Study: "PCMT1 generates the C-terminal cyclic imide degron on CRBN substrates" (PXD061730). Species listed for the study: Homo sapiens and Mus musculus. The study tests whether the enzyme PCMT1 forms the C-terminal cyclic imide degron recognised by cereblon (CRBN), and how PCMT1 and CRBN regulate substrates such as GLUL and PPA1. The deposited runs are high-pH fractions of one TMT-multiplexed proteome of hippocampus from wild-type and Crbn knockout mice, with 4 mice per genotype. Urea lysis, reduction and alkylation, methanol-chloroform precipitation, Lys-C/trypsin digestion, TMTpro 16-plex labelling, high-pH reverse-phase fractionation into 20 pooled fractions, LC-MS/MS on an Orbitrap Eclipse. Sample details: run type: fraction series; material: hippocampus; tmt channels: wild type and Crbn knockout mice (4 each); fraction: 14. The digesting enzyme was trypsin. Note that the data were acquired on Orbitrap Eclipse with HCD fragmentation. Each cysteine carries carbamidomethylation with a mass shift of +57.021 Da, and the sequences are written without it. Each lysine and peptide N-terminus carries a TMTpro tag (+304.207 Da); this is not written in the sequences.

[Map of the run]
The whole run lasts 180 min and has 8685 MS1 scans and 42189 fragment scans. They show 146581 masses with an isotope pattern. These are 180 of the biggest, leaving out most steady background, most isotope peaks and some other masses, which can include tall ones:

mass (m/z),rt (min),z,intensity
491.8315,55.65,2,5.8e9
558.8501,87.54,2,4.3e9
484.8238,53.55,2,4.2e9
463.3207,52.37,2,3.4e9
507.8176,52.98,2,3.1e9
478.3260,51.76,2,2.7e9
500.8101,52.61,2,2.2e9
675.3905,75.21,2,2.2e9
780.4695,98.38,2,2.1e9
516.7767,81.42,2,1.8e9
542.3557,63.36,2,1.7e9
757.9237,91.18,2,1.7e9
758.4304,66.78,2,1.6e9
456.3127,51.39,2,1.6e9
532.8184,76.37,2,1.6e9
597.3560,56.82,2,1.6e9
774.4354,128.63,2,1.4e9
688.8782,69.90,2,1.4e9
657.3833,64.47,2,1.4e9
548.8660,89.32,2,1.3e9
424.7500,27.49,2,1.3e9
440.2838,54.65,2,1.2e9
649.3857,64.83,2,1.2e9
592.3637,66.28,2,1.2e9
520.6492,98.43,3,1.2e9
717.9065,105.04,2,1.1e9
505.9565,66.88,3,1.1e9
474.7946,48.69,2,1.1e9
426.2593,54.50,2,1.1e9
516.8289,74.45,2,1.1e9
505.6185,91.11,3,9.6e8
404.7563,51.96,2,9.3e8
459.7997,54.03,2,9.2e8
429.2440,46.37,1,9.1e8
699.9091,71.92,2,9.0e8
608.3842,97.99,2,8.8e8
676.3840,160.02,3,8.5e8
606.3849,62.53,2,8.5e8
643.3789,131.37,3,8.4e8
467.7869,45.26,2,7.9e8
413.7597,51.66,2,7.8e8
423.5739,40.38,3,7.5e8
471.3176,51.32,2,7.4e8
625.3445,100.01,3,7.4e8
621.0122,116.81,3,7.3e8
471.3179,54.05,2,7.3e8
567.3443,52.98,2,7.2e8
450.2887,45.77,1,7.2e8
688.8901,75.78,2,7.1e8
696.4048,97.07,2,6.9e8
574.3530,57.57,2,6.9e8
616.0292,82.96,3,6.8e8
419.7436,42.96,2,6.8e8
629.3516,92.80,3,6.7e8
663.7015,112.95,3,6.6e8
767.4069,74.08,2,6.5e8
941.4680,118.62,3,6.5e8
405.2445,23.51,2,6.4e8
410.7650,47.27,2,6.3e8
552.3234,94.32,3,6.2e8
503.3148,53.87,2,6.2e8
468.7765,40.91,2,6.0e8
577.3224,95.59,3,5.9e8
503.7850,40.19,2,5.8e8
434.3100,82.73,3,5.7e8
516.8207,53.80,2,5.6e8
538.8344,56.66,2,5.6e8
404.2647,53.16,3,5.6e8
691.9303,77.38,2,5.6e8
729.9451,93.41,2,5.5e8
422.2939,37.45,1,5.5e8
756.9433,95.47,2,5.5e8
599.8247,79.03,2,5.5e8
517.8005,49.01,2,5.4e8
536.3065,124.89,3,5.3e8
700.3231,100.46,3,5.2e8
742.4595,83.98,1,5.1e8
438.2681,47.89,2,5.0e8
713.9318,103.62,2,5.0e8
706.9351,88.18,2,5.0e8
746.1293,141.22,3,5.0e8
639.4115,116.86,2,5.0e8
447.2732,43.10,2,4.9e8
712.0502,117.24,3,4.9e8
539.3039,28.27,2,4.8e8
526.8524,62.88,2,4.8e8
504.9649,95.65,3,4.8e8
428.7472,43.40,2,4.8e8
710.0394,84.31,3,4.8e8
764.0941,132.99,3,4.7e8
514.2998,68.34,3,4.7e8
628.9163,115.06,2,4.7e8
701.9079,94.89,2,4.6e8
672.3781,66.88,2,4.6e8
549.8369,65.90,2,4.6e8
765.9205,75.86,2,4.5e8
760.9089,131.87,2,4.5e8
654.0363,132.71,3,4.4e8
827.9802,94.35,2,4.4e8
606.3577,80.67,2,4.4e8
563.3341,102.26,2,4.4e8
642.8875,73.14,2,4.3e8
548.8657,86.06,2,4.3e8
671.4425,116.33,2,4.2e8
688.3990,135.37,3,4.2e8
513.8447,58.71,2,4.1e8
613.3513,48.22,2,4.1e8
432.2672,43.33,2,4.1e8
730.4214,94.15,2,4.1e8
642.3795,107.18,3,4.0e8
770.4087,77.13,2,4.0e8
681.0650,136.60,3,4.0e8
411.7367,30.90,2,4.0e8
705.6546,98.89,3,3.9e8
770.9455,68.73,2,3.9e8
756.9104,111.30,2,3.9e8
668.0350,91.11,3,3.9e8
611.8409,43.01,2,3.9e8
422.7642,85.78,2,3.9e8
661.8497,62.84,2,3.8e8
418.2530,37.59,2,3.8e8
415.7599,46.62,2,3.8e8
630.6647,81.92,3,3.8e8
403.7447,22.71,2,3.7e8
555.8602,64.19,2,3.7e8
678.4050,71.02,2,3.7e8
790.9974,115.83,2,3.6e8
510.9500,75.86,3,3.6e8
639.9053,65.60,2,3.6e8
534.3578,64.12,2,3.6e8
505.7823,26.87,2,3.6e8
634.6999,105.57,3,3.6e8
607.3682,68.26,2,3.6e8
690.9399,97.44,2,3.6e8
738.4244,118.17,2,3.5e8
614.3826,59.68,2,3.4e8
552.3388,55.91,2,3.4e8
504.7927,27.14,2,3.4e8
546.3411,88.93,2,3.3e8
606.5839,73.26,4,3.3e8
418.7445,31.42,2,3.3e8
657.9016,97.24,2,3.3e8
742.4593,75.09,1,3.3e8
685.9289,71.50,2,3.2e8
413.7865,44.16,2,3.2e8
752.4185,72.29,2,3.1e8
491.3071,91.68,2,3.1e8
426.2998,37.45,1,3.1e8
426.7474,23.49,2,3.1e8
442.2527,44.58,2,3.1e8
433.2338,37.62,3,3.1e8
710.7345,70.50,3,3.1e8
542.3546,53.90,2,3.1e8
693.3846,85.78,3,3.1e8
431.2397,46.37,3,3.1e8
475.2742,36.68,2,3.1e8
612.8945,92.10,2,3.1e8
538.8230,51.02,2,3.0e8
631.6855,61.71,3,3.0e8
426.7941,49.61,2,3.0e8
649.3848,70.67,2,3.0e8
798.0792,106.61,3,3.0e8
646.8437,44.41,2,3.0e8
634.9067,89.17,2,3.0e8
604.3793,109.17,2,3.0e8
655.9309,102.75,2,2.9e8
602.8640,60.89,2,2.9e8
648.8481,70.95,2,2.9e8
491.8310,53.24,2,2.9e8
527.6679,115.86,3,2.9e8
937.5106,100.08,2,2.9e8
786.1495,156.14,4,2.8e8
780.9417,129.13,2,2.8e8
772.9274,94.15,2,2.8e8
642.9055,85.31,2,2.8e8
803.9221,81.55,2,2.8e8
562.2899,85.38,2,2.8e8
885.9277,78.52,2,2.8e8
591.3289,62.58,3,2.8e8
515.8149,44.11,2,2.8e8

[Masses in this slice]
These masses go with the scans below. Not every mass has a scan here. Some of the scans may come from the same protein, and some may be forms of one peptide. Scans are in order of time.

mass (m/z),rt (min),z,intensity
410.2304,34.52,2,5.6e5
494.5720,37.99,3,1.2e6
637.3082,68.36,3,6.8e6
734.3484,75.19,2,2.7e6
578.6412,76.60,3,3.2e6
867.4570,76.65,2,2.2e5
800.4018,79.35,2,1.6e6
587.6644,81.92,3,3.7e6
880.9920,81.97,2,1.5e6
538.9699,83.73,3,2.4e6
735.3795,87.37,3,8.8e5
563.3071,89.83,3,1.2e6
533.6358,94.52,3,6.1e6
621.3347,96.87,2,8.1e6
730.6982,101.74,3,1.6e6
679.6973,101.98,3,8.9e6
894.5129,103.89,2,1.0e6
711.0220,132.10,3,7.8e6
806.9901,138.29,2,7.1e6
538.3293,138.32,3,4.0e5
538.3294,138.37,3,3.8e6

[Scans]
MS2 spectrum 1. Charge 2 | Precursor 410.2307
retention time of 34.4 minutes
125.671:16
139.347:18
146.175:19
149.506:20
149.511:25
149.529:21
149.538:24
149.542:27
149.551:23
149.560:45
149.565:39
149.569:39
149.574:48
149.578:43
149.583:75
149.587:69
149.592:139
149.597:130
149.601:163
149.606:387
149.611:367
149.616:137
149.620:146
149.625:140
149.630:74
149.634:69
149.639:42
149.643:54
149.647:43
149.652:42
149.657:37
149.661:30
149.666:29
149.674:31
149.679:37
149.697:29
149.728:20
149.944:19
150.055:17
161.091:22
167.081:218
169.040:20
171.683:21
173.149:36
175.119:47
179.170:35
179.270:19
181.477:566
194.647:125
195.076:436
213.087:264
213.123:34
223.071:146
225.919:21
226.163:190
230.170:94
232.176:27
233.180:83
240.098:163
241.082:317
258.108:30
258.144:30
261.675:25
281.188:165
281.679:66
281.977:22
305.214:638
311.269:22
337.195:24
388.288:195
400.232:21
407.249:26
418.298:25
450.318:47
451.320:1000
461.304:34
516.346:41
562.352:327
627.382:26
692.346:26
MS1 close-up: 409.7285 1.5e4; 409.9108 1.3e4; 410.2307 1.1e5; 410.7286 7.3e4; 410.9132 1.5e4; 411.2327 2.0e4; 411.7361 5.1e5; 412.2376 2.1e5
Ions assigned: no assignments
Candidates, best first: no confident match

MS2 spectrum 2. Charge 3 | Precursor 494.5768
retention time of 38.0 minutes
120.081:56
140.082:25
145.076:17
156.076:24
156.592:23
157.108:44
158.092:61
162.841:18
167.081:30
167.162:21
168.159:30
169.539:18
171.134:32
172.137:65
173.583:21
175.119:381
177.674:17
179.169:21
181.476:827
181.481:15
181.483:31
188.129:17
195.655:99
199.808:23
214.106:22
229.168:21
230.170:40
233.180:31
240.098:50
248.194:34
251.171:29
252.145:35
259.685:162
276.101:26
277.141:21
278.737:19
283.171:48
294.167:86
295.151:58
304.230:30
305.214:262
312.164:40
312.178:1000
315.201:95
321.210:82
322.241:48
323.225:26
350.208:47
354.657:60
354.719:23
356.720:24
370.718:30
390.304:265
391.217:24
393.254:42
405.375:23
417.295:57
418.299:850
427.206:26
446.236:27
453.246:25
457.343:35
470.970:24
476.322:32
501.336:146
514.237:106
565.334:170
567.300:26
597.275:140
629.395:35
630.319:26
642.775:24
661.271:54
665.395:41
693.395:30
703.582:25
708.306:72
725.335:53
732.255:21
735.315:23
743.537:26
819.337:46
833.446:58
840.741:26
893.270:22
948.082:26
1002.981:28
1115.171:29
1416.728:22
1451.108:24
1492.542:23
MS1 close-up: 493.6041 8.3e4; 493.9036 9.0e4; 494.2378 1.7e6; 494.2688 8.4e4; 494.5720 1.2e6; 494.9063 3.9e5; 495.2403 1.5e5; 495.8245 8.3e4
Ions assigned: y_2^2+ (156.592), y_1-H2O (157.108), y_1-NH3 (158.092), y_1 (175.119), y_3^2+ (214.106), int M(ox)Q (276.101), y_2-H2O (294.167), y_2-NH3 (295.151), tag ion (305.214), y_2 (312.178), a_1 (390.304), b_1 (418.299), y_3 (427.206), b_2-CH4SO (501.336), y_4 (514.237), b_2 (565.334), y_5-CH4SO (597.275), b_3-CH4SO (629.395), y_5 (661.271), a_3 (665.395), b_3 (693.395), y_6-CH4SO (725.335)
Candidates, best first: {"IM(ox)QQM(ox)SDHR": "99%"}
Source protein: N(G),N(G)-dimethylarginine dimethylaminohydrolase 1 (Ddah1, Q9CWS0)

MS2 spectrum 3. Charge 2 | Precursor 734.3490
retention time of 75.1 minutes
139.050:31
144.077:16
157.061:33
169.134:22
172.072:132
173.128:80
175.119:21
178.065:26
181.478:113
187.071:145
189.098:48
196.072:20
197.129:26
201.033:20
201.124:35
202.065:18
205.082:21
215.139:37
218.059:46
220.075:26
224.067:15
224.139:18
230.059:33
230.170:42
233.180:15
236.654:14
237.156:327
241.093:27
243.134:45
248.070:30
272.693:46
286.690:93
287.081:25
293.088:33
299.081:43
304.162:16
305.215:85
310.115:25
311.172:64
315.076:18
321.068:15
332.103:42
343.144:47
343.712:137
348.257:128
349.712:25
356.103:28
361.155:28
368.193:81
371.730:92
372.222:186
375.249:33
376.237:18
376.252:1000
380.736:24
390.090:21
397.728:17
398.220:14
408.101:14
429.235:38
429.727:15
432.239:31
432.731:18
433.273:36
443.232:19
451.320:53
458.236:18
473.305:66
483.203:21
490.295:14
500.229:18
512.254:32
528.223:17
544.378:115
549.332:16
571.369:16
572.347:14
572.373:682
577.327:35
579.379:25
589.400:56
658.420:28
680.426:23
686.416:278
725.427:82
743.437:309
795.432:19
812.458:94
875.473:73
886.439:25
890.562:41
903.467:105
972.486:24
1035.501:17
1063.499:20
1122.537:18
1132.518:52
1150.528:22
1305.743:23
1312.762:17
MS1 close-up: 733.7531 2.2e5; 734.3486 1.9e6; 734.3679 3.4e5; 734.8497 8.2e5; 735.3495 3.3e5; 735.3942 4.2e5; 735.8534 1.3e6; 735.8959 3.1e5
Ions assigned: int NG-CO (144.077), int PV-CO (169.134), int NG (172.072), int SL-CO (173.128), y_2-H2O (187.071), int PV (197.129), int SL (201.124), y_2 (205.082), int LE-CO (215.139), int GC (218.059), int CS-CO (220.075), int CS-H2O (230.059), int LE (243.134), int CS (248.070), tag ion (305.215), int PVN (311.172), int CC (321.068), int NGC (332.103), int CSL-H2O (343.144), a_1 (348.257), int CSL (361.155), int PVNG (368.193), b_1 (376.252), int CCS-H2O (390.090), int CCS (408.101), b_2 (473.305), int PVNGC (528.223), a_3 (544.378), b_3 (572.373), a_4 (658.420), b_4 (686.416), b_5-H2O (725.427), b_5 (743.437), a_6 (875.473), b_6-NH3 (886.439), b_6 (903.467), a_7 (1035.501), b_7 (1063.499), a_8 (1122.537), b_8-H2O (1132.518), b_8 (1150.528)
Candidates, best first: {"APVNGCCSLEG": "99%"}
Source protein: cGMP-dependent 3',5'-cyclic phosphodiesterase (Pde2a, Q922S4)

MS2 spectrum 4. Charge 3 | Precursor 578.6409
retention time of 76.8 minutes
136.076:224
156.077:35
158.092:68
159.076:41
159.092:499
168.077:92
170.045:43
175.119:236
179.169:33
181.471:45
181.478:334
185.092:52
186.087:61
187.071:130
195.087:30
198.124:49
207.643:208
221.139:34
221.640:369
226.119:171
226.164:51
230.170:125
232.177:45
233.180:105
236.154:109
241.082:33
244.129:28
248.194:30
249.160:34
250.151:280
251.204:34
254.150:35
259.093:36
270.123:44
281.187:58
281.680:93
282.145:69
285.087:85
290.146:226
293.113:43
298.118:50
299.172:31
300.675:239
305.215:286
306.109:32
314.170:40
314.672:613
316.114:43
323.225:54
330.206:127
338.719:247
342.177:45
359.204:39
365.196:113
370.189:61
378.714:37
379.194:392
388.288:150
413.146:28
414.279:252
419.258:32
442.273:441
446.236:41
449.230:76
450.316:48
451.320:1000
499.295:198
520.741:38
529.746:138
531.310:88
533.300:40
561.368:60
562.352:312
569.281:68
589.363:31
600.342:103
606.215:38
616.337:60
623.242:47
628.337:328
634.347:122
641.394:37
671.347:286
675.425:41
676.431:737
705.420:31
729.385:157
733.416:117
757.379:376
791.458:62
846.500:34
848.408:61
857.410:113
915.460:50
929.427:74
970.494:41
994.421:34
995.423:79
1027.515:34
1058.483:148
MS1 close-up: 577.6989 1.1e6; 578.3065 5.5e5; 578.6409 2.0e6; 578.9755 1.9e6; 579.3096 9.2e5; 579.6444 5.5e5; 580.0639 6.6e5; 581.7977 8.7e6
Ions assigned: int GE-CO (159.076), immonium W (159.092), int GE (187.071), int PQ-CO (198.124), b_1^2+ (221.640), int PQ (226.119), y_1^2+ (226.164), int EE-H2O (241.082), b_2^2+ (250.151), int EE (259.093), y_2-NH3^2+ (281.680), tag ion (305.215), b_3^2+ (314.672), int GEE (316.114), y_3-NH3^2+ (330.206), y_3^2+ (338.719), b_4-H2O^2+ (370.189), b_4^2+ (379.194), a_1 (414.279), b_1 (442.273), y_1 (451.320), b_2 (499.295), b_6-H2O^2+ (520.741), b_6^2+ (529.746), y_2-H2O (561.368), y_2-NH3 (562.352), a_3 (600.342), b_3 (628.337), y_3 (676.431), a_4 (729.385), b_4 (757.379), y_4 (791.458), b_6 (1058.483)
Candidates, best first: {"HGEEWDPQK": "99%"}
Source protein: Sperm-associated antigen 7 (Spag7, Q7TNE3)

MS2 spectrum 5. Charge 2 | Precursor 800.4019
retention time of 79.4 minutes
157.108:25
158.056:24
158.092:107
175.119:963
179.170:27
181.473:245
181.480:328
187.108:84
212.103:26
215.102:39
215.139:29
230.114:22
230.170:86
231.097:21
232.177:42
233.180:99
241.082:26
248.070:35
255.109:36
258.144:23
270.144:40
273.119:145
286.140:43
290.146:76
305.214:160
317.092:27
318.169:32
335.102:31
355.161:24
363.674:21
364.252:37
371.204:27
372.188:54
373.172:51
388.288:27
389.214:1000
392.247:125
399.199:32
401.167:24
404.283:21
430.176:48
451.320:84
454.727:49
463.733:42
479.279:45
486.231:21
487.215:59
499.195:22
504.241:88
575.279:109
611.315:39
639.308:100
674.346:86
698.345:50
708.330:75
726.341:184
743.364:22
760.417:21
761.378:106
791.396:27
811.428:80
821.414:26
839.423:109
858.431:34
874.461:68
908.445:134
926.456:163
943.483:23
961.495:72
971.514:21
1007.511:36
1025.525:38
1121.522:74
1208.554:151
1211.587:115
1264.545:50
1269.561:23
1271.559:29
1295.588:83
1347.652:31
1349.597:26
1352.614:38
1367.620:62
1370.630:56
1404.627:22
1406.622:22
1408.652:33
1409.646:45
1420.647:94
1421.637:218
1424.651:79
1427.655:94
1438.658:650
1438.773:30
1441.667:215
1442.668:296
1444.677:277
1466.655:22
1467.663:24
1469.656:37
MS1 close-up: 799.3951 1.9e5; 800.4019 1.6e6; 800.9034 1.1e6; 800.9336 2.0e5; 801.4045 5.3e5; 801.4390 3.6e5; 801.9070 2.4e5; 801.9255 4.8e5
Ions assigned: y_1-H2O (157.108), y_1-NH3 (158.092), y_1 (175.119), int SV (187.108), int DV (215.102), int SC (248.070), int SVA (258.144), y_2-NH3 (273.119), int VAD (286.140), y_2 (290.146), tag ion (305.214), int SCS-H2O (317.092), int SCS (335.102), a_1 (364.252), y_3-H2O (371.204), y_3-NH3 (372.188), int SVAD (373.172), y_3 (389.214), b_1 (392.247), int ADVD (401.167), b_2 (479.279), y_4-H2O (486.231), y_4-NH3 (487.215), y_4 (504.241), y_5 (575.279), a_3 (611.315), b_3 (639.308), y_6 (674.346), a_4 (698.345), b_4-H2O (708.330), b_4 (726.341), y_7-H2O (743.364), y_7 (761.378), prec-H2O^2+ (791.396), a_5 (811.428), b_5-H2O (821.414), b_5 (839.423), y_8 (874.461), b_6-H2O (908.445), b_6 (926.456), y_9-H2O (943.483), y_9 (961.495), b_7-H2O (1007.511), b_7 (1025.525), y_10 (1121.522), y_11 (1208.554), b_9 (1211.587)
Candidates, best first: {"SSCSLSVADVDR": "99%"}
Source protein: Mutated in colorectal cancers (Mcc, E9PWI3)

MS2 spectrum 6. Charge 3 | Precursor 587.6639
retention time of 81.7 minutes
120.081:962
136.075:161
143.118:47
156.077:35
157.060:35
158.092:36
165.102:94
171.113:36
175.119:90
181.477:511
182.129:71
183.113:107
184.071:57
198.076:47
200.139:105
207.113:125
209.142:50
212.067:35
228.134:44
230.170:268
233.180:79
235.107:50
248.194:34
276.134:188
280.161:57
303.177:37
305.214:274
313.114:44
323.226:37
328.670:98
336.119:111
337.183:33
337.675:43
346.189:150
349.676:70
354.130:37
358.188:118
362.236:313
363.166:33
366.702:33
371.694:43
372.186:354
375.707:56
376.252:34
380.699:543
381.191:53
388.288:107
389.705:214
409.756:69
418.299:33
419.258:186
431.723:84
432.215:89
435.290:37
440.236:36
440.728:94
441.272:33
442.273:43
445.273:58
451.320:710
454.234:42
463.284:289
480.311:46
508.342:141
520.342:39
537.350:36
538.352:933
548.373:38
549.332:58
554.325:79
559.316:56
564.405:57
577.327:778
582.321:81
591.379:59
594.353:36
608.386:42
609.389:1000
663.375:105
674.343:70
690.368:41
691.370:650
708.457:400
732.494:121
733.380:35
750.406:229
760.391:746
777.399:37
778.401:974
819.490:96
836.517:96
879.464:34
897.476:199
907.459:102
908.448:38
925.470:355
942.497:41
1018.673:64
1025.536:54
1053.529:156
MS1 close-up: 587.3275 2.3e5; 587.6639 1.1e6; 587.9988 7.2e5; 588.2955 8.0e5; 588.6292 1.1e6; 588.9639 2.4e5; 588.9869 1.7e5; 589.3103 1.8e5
Ions assigned: immonium F (120.081), int VA-CO (143.118), int VA (171.113), int QV-CO (200.139), int SF-CO (207.113), int QV (228.134), int SF (235.107), int FQ (276.134), tag ion (305.214), b_1 (362.236), int SFQ (363.166), y_5-H2O^2+ (409.756), a_2 (435.290), b_2-H2O (445.273), y_1 (451.320), b_2 (463.284), y_2-H2O (520.342), y_2 (538.352), a_3 (549.332), b_3-H2O (559.316), b_3 (577.327), y_3-H2O (591.379), y_3 (609.389), a_4 (663.375), b_4-NH3 (674.343), b_4 (691.370), y_4 (708.457), a_5 (750.406), b_5-H2O (760.391), b_5 (778.401), y_5-NH3 (819.490), y_5 (836.517), a_6 (897.476), b_6-H2O (907.459), b_6-NH3 (908.448), b_6 (925.470), a_7 (1025.536), b_7 (1053.529)
Candidates, best first: {"GTNNSFQVASK": "99%"}
Source protein: cGMP-dependent 3',5'-cyclic phosphodiesterase (Pde2a, Q922S4)

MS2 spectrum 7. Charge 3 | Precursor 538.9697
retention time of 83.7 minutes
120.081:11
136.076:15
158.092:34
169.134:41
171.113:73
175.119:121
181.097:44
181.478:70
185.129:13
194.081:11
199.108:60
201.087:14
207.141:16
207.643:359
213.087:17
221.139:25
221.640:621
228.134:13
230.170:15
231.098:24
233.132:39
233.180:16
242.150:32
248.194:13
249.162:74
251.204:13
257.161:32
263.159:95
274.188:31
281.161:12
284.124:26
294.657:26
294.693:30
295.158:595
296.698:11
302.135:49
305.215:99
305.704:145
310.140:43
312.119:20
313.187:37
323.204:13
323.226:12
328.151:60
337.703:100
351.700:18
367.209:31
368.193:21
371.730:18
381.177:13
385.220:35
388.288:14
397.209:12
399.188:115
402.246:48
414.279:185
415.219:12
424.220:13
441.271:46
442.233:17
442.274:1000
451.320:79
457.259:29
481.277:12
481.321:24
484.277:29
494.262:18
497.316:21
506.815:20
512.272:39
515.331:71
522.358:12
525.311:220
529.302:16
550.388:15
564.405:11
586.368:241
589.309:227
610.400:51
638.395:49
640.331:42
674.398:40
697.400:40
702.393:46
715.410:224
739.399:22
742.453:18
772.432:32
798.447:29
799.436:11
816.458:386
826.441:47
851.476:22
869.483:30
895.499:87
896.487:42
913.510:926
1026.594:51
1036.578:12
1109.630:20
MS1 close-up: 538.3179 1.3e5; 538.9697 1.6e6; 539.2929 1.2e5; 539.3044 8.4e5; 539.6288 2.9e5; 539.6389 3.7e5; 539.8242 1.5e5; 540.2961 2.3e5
Ions assigned: y_1-NH3 (158.092), int PT-CO (171.113), y_1 (175.119), int PT-H2O (181.097), int AL (185.129), int PT (199.108), int EA (201.087), int TE-H2O (213.087), b_1^2+ (221.640), int QV (228.134), int TE (231.098), int LQ (242.150), y_2-NH3 (257.161), y_2 (274.188), int TEA-H2O (284.124), b_2^2+ (295.158), int TEA (302.135), tag ion (305.215), int PTE-H2O (310.140), int ALQ (313.187), int PTE (328.151), b_3^2+ (351.700), y_3-NH3 (385.220), int PTEA (399.188), y_3 (402.246), a_1 (414.279), int TEAL (415.219), int EALQ (442.233), b_1 (442.274), y_8^2+ (457.259), y_4-H2O (497.316), int PTEAL (512.272), y_4 (515.331), b_2-CH4SO (525.311), y_5 (586.368), b_2 (589.309), b_3-CH4SO (638.395), int PTEALQ (640.331), a_3 (674.398), y_6-H2O (697.400), b_3 (702.393), y_6 (715.410), y_7-H2O (798.447), y_7 (816.458), y_8-H2O (895.499), y_8-NH3 (896.487), y_8 (913.510), y_9 (1026.594), b_7-CH4SO (1036.578), y_10-CH4SO (1109.630)
Candidates, best first: {"HM(ox)IPTEALQVR": "99%"}
Source protein: Rho guanine nucleotide exchange factor TIAM1 (Tiam1, Q60610)

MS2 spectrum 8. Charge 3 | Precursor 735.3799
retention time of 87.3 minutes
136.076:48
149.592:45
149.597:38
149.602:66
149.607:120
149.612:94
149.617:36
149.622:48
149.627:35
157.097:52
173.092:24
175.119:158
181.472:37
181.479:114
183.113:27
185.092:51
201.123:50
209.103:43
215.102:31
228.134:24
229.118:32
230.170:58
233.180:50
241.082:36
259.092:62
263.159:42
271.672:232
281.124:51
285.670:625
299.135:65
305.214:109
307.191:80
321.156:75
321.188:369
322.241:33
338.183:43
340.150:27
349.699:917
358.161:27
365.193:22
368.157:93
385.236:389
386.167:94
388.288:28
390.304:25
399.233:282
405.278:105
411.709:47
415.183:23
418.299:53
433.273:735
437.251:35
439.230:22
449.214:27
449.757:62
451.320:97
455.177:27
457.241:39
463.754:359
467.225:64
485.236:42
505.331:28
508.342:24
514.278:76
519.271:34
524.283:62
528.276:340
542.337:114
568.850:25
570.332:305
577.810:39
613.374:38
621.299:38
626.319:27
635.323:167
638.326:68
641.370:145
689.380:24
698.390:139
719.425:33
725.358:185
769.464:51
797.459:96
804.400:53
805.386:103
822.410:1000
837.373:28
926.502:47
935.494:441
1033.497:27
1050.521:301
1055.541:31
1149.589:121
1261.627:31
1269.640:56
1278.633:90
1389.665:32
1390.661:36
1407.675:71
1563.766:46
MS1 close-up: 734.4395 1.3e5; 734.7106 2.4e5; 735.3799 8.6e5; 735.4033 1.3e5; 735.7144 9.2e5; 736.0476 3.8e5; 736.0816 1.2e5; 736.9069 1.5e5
Ions assigned: immonium Y (136.076), int GV (157.097), y_1 (175.119), int PS (185.092), int VE-CO (201.123), int HA (209.103), int VD (215.102), int AGV (228.134), int VE (229.118), int EE-H2O (241.082), int EE (259.092), int PSN-H2O (281.124), b_2^2+ (285.670), int PSN (299.135), tag ion (305.214), y_2-NH3 (321.156), b_3^2+ (321.188), y_2 (338.183), int VEE-H2O (340.150), b_4^2+ (349.699), int VEE (358.161), int HAGV (365.193), int PSNS (386.167), b_5^2+ (399.233), a_1 (405.278), y_7^2+ (411.709), int GVEE (415.183), b_1 (433.273), y_3 (437.251), b_6^2+ (463.754), int PSNSV (485.236), b_7-H2O^2+ (519.271), y_4 (524.283), b_7^2+ (528.276), a_2 (542.337), b_2 (570.332), b_8^2+ (577.810), a_3 (613.374), y_5-NH3 (621.299), b_9-H2O^2+ (626.319), b_9^2+ (635.323), y_5 (638.326), b_3 (641.370), b_4 (698.390), y_6 (725.358), a_5 (769.464), b_5 (797.459), y_7-H2O (804.400), y_7-NH3 (805.386), y_7 (822.410), b_6 (926.502), y_8 (935.494), y_9-NH3 (1033.497), y_9 (1050.521), b_7 (1055.541), y_10 (1149.589), b_9 (1269.640), y_11 (1278.633), y_12-H2O (1389.665), y_12-NH3 (1390.661), y_12 (1407.675), y_14 (1563.766)
Candidates, best first: {"QHAGVEEVDIPSNSVYR": "99%"}
Source protein: E3 ubiquitin ligase Rnf157 (Rnf157, Q3TEL6)

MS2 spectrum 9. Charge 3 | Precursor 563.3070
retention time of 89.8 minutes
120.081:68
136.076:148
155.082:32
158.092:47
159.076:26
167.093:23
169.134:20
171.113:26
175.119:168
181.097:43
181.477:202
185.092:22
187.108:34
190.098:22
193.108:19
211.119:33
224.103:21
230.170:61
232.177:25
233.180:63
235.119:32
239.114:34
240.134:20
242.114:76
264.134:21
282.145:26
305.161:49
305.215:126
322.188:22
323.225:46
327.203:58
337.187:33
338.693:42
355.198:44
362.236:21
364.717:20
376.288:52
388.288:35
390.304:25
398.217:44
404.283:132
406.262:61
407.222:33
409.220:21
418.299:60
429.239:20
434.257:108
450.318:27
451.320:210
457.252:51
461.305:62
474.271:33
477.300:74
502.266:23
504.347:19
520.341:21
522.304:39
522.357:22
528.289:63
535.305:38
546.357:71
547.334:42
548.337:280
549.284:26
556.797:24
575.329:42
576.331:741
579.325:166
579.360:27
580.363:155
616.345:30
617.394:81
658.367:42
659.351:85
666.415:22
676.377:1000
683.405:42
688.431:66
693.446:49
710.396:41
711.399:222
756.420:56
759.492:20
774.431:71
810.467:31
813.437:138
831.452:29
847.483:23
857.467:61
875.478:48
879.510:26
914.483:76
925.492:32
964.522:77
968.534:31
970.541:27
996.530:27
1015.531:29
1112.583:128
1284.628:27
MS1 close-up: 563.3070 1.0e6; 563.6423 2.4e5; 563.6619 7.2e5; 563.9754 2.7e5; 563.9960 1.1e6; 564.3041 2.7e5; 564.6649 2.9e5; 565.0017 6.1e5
Ions assigned: immonium F (120.081), int PG (155.082), y_1-NH3 (158.092), y_1 (175.119), int TH-CO (211.119), int PGS-H2O (224.103), int HP (235.119), int TH (239.114), int PGS (242.114), y_2-NH3 (305.161), tag ion (305.215), y_2 (322.188), y_6^2+ (338.693), int PGSL (355.198), a_1 (376.288), y_7-H2O^2+ (398.217), b_1 (404.283), y_7^2+ (407.222), b_2 (461.305), int PGSLF (502.266), y_4 (522.304), a_3 (548.337), y_10^2+ (556.797), b_3 (576.331), y_5 (579.325), y_6-H2O (658.367), y_6-NH3 (659.351), y_6 (676.377), b_5-H2O (756.420), b_5 (774.431), y_7 (813.437), a_6 (847.483), b_6-H2O (857.467), b_6 (875.478), y_8 (914.483), y_9 (1015.531), y_10 (1112.583), y_12 (1284.628)
Candidates, best first: {"VGDPTTHPGSLFR": "99%"}
Source protein: Conserved oligomeric Golgi complex subunit 1 (Cog1, Q9Z160)

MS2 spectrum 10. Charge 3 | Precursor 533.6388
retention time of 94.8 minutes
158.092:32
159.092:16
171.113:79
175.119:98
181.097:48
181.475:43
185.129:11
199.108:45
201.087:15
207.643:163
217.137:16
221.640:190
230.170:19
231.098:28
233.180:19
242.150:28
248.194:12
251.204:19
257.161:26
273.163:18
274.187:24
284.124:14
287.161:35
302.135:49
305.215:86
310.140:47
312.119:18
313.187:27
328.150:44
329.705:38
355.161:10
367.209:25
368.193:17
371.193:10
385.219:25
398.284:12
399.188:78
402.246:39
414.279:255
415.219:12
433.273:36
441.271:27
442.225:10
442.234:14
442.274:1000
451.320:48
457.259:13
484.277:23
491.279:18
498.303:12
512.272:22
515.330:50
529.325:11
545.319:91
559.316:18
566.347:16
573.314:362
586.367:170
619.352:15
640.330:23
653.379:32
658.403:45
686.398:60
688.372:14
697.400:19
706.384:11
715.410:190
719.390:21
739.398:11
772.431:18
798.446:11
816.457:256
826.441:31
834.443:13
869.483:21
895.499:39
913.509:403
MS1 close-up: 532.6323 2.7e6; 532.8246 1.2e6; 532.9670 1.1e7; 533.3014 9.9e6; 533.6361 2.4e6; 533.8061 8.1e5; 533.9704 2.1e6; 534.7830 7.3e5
Against scan 7, the neutral mass is about 15.99 Da lighter. Recurring here: scan 7's y_2, y_3, y_4, y_5, y_6, y_7, y_8 and y_8^2+. Shifted by that mass, divided by the ion's charge: scan 7's b_2 to 573.314, b_2^2+ to 287.161, b_3 to 686.398.
Ions assigned: y_1-NH3 (158.092), int PT-CO (171.113), y_1 (175.119), int PT-H2O (181.097), int AL (185.129), int PT (199.108), int EA (201.087), b_1^2+ (221.640), int TE (231.098), int LQ (242.150), y_2-NH3 (257.161), y_2 (274.187), int TEA-H2O (284.124), b_2^2+ (287.161), int TEA (302.135), tag ion (305.215), int PTE-H2O (310.140), int ALQ (313.187), int PTE (328.150), y_3-NH3 (385.219), int PTEA (399.188), y_3 (402.246), a_1 (414.279), int TEAL (415.219), b_1 (442.274), y_8^2+ (457.259), y_4-NH3 (498.303), int PTEAL (512.272), y_4 (515.330), a_2 (545.319), b_2 (573.314), y_5 (586.367), int PTEALQ (640.330), a_3 (658.403), b_3 (686.398), y_6-H2O (697.400), y_6 (715.410), y_7-H2O (798.446), y_7 (816.457), y_8-H2O (895.499), y_8 (913.509)
Candidates, best first: {"HMIPTEALQVR": "99%"}
Source protein: Rho guanine nucleotide exchange factor TIAM1 (Tiam1, Q60610)

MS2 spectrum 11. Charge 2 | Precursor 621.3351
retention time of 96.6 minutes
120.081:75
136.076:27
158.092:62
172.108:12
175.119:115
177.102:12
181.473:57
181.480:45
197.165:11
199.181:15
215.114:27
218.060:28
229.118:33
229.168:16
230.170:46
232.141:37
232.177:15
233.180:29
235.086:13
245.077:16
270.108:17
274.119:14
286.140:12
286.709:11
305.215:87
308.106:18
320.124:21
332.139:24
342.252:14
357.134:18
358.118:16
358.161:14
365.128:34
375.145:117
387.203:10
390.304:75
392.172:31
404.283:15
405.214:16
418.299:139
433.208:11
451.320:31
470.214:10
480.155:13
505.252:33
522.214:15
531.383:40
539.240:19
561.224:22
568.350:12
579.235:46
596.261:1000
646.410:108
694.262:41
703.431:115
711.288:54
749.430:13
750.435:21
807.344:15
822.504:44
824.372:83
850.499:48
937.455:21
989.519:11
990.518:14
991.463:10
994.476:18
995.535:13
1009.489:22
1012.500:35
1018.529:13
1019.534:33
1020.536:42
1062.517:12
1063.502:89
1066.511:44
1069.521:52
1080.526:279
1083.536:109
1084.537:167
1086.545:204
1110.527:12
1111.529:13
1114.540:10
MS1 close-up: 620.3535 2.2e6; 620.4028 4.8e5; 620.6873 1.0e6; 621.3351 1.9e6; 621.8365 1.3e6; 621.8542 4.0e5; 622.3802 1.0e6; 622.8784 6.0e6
Ions assigned: immonium F (120.081), y_1-NH3 (158.092), y_1 (175.119), y_2-NH3 (215.114), int CG (218.060), int ID (229.118), y_2 (232.141), int IDG (286.140), tag ion (305.215), int FC (308.106), int DGF (320.124), int GFC (365.128), y_3-NH3 (375.145), a_1 (390.304), y_3 (392.172), b_1 (418.299), int IDGF (433.208), int DGFC (480.155), y_4-NH3 (522.214), b_2 (531.383), y_4 (539.240), y_5-NH3 (579.235), y_5 (596.261), b_3 (646.410), y_6-NH3 (694.262), b_4 (703.431), y_6 (711.288), y_7-NH3 (807.344), a_5 (822.504), y_7 (824.372), b_5 (850.499)
Candidates, best first: {"IIDGFCGR": "99%"}
Source protein: COMM domain-containing protein 8 (Commd8, Q9CZG3)

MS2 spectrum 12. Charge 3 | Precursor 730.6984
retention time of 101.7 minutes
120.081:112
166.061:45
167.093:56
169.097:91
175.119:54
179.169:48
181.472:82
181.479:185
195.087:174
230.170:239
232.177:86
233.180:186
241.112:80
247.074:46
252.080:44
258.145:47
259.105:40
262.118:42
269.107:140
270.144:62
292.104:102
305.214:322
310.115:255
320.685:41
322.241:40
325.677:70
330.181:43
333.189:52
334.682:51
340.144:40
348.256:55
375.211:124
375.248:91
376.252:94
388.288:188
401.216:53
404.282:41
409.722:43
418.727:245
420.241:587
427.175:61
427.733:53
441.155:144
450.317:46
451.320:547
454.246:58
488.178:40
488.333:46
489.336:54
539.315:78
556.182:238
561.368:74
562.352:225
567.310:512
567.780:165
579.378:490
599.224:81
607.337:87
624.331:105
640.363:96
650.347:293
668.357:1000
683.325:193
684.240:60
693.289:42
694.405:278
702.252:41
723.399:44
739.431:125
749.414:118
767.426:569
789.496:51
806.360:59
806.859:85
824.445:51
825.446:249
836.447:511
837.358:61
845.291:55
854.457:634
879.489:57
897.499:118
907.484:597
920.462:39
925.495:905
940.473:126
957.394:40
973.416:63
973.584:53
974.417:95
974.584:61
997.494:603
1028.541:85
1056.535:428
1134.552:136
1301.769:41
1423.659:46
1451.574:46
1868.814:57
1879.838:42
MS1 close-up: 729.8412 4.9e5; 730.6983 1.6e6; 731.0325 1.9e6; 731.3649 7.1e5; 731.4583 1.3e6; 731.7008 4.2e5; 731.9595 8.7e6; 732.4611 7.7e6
Ions assigned: immonium F (120.081), int HG-CO (167.093), int HG (195.087), int MH-CO (241.112), int DM (247.074), int VSA (258.145), int MH (269.107), tag ion (305.214), int HGD (310.115), int AMH (340.144), b_1 (420.241), int SAMH (427.175), int MHGD (441.155), y_1 (451.320), a_2 (539.315), y_2-H2O (561.368), y_2-NH3 (562.352), b_2 (567.310), y_7^2+ (567.780), y_2 (579.378), a_3 (640.363), b_3-H2O (650.347), b_3 (668.357), b_10^2+ (683.325), y_3 (694.405), a_4 (739.431), b_4-H2O (749.414), b_4 (767.426), b_12^2+ (806.360), b_12^2+ isotope (806.859), y_4 (825.446), b_5-H2O (836.447), b_5 (854.457), a_6 (897.499), b_6-H2O (907.484), b_6 (925.495), y_5 (940.473), y_6 (997.494), a_7 (1028.541), b_7 (1056.535), y_7 (1134.552), y_10 (1423.659)
Candidates, best first: {"DFTVSAMHGDMDQK": "99%"}
Source protein: Eukaryotic initiation factor 4A-I (Eif4a1, P60843)

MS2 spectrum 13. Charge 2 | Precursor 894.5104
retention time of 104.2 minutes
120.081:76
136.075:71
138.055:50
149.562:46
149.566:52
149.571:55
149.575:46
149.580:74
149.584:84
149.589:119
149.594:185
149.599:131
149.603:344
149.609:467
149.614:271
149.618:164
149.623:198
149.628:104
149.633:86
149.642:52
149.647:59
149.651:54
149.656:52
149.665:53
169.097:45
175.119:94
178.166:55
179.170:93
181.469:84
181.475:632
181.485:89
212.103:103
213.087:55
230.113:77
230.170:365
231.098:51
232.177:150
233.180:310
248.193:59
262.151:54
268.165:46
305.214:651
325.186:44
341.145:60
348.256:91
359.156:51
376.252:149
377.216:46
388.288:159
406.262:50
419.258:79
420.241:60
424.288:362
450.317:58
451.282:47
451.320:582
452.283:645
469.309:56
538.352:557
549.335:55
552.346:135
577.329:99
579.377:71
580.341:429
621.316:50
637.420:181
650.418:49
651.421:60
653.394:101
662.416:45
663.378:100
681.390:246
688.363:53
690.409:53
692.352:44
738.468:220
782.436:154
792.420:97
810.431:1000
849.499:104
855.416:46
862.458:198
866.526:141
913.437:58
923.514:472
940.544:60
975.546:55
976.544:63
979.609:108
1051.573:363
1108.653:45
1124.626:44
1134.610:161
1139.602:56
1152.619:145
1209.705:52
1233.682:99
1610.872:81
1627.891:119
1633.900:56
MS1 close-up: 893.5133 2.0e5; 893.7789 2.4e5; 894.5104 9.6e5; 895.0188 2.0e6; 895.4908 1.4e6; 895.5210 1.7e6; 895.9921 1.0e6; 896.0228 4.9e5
Ions assigned: immonium Y (136.075), tag ion (305.214), a_1 (348.256), b_1 (376.252), y_1 (451.320), a_3 (549.335), b_3 (577.329), y_2 (579.377), y_3 (650.418), a_4 (662.416), b_4 (690.409), b_6 (862.458), b_7 (975.546), b_7 isotope (976.544)
Candidates, best first: {"ANSLGDLYAQK": "90%"}
Source protein: Rho guanine nucleotide exchange factor TIAM1 (Tiam1, Q60610)
Probably co-isolated: FQTEIQTVSK, charge 2, m/z 895.02; its peaks: y_2 (538.352), b_2 (580.341), y_3 (637.420), b_3 (681.390), y_4 (738.468), b_4 (810.431), y_5 (866.526), b_5 (923.514), y_6 (979.609), b_6 (1051.573), y_7 (1108.653), b_7 (1152.619), y_8 (1209.705)

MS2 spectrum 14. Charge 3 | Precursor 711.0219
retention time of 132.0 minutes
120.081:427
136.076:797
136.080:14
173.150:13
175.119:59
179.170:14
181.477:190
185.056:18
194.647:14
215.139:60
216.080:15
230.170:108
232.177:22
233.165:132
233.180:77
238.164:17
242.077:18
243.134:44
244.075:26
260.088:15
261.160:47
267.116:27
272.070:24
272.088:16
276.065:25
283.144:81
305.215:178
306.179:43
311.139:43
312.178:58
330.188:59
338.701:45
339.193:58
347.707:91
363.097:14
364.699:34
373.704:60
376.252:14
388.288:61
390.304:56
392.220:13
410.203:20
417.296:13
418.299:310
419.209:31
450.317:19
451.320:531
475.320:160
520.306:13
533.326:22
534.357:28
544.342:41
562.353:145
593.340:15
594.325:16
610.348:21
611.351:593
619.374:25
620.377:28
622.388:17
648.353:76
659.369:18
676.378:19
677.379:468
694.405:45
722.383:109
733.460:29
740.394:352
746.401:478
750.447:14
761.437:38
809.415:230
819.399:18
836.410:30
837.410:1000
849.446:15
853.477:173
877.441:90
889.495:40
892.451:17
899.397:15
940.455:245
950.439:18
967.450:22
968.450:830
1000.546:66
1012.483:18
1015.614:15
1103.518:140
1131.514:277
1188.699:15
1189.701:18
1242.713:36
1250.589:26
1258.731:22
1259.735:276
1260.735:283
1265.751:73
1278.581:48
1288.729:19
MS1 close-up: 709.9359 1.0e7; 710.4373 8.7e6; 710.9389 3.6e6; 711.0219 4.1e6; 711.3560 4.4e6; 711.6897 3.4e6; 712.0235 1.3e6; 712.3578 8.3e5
Ions assigned: immonium F (120.081), immonium Y (136.076), int LE-CO (215.139), int FL-CO (233.165), int GSD-H2O (242.077), int LE (243.134), int GSD (260.088), int FL (261.160), int DC (276.065), int YF-CO (283.144), tag ion (305.215), y_2^2+ (306.179), int YF (311.139), int SDC (363.097), a_1 (390.304), b_1 (418.299), y_1 (451.320), b_2 (475.320), a_3 (534.357), b_3-H2O (544.342), b_3 (562.353), y_2-H2O (593.340), y_2-NH3 (594.325), y_2 (611.351), b_4-H2O (659.369), b_4 (677.379), y_3-H2O (722.383), y_3 (740.394), a_5 (809.415), b_5-H2O (819.399), b_5 (837.410), y_4 (853.477), a_6 (940.455), b_6-H2O (950.439), b_6 (968.450), y_5 (1000.546), a_7 (1103.518), b_7 (1131.514), a_8 (1250.589), b_8 (1278.581)
Candidates, best first: {"LGSDCMYFLECK": "99%"}
Source protein: E3 ubiquitin-protein ligase RNF14 (Rnf14, Q9JI90)

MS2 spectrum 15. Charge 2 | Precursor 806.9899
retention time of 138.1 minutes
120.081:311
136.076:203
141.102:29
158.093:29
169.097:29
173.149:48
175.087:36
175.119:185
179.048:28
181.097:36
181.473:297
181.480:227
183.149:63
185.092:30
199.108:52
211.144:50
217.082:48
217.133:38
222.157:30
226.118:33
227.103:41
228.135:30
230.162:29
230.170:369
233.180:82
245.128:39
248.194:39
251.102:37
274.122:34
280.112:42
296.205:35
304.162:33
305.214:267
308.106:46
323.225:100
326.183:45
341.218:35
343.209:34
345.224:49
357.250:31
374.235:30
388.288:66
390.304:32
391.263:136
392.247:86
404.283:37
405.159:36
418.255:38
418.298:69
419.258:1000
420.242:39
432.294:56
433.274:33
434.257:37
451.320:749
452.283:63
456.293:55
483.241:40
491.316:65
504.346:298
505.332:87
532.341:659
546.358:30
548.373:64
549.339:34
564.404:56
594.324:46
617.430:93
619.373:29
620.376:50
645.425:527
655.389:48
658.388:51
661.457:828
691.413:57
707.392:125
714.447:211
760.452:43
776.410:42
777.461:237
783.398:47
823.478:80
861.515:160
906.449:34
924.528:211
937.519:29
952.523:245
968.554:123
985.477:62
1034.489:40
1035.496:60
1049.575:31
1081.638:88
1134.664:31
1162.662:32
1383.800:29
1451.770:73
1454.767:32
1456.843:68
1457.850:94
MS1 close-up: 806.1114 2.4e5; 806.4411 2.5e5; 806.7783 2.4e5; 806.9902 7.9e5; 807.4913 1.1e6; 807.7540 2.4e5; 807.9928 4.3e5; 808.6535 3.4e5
Ions assigned: immonium F (120.081), int PI-CO (183.149), int PI (211.144), int FP-CO (217.133), int FP (245.128), int LC (274.122), int CF-CO (280.112), tag ion (305.214), int CF (308.106), a_1 (391.263), int CFP (405.159), b_1 (419.258), y_1 (451.320), a_2 (504.346), b_2 (532.341), y_2 (564.404), a_3 (617.430), b_3 (645.425), y_3 (661.457), a_5 (924.528), b_5 (952.523), y_5 (968.554), b_6 (1049.575), y_6 (1081.638), a_7 (1134.664), b_7 (1162.662)
Candidates, best first: {"NILCFPIK": "95%"}
Source protein: cGMP-dependent 3',5'-cyclic phosphodiesterase (Pde2a, Q922S4)

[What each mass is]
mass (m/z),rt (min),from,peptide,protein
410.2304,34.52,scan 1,not assigned,-
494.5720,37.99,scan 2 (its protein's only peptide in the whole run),IM(ox)QQM(ox)SDHR,Ddah1 (rests on one peptide)
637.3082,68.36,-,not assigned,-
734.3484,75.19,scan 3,APVNGCCSLEG,Pde2a
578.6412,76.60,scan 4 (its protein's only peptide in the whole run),HGEEWDPQK,Spag7 (rests on one peptide)
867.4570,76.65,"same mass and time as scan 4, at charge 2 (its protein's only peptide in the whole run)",HGEEWDPQK,Spag7 (rests on one peptide)
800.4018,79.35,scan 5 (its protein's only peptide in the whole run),SSCSLSVADVDR,Mcc (rests on one peptide)
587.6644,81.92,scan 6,GTNNSFQVASK,Pde2a
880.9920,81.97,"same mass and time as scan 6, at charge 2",GTNNSFQVASK,Pde2a
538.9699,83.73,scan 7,HM(ox)IPTEALQVR,Tiam1
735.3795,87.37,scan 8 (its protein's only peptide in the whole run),QHAGVEEVDIPSNSVYR,Rnf157 (rests on one peptide)
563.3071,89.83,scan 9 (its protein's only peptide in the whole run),VGDPTTHPGSLFR,Cog1 (rests on one peptide)
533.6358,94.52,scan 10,HMIPTEALQVR,Tiam1
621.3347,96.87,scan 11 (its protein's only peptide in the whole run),IIDGFCGR,Commd8 (rests on one peptide)
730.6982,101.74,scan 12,DFTVSAMHGDMDQK,Eif4a1
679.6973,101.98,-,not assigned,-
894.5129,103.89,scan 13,ANSLGDLYAQK,Tiam1
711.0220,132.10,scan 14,LGSDCMYFLECK,Rnf14
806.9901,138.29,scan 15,NILCFPIK,Pde2a
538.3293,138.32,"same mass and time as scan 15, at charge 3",NILCFPIK,Pde2a
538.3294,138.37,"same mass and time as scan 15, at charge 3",NILCFPIK,Pde2a

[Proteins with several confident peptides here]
- Scans 3, 6 and 15: 3 peptides of cGMP-dependent 3',5'-cyclic phosphodiesterase (Pde2a, Q922S4). These scans cover residues 500-507, 701-711 and 929-939 of its 939 residues.
- Scans 7, 10 and 13: 2 peptides of Rho guanine nucleotide exchange factor TIAM1 (Tiam1, Q60610). These scans cover residues 229-239 and 1333-1343 of its 1591 residues.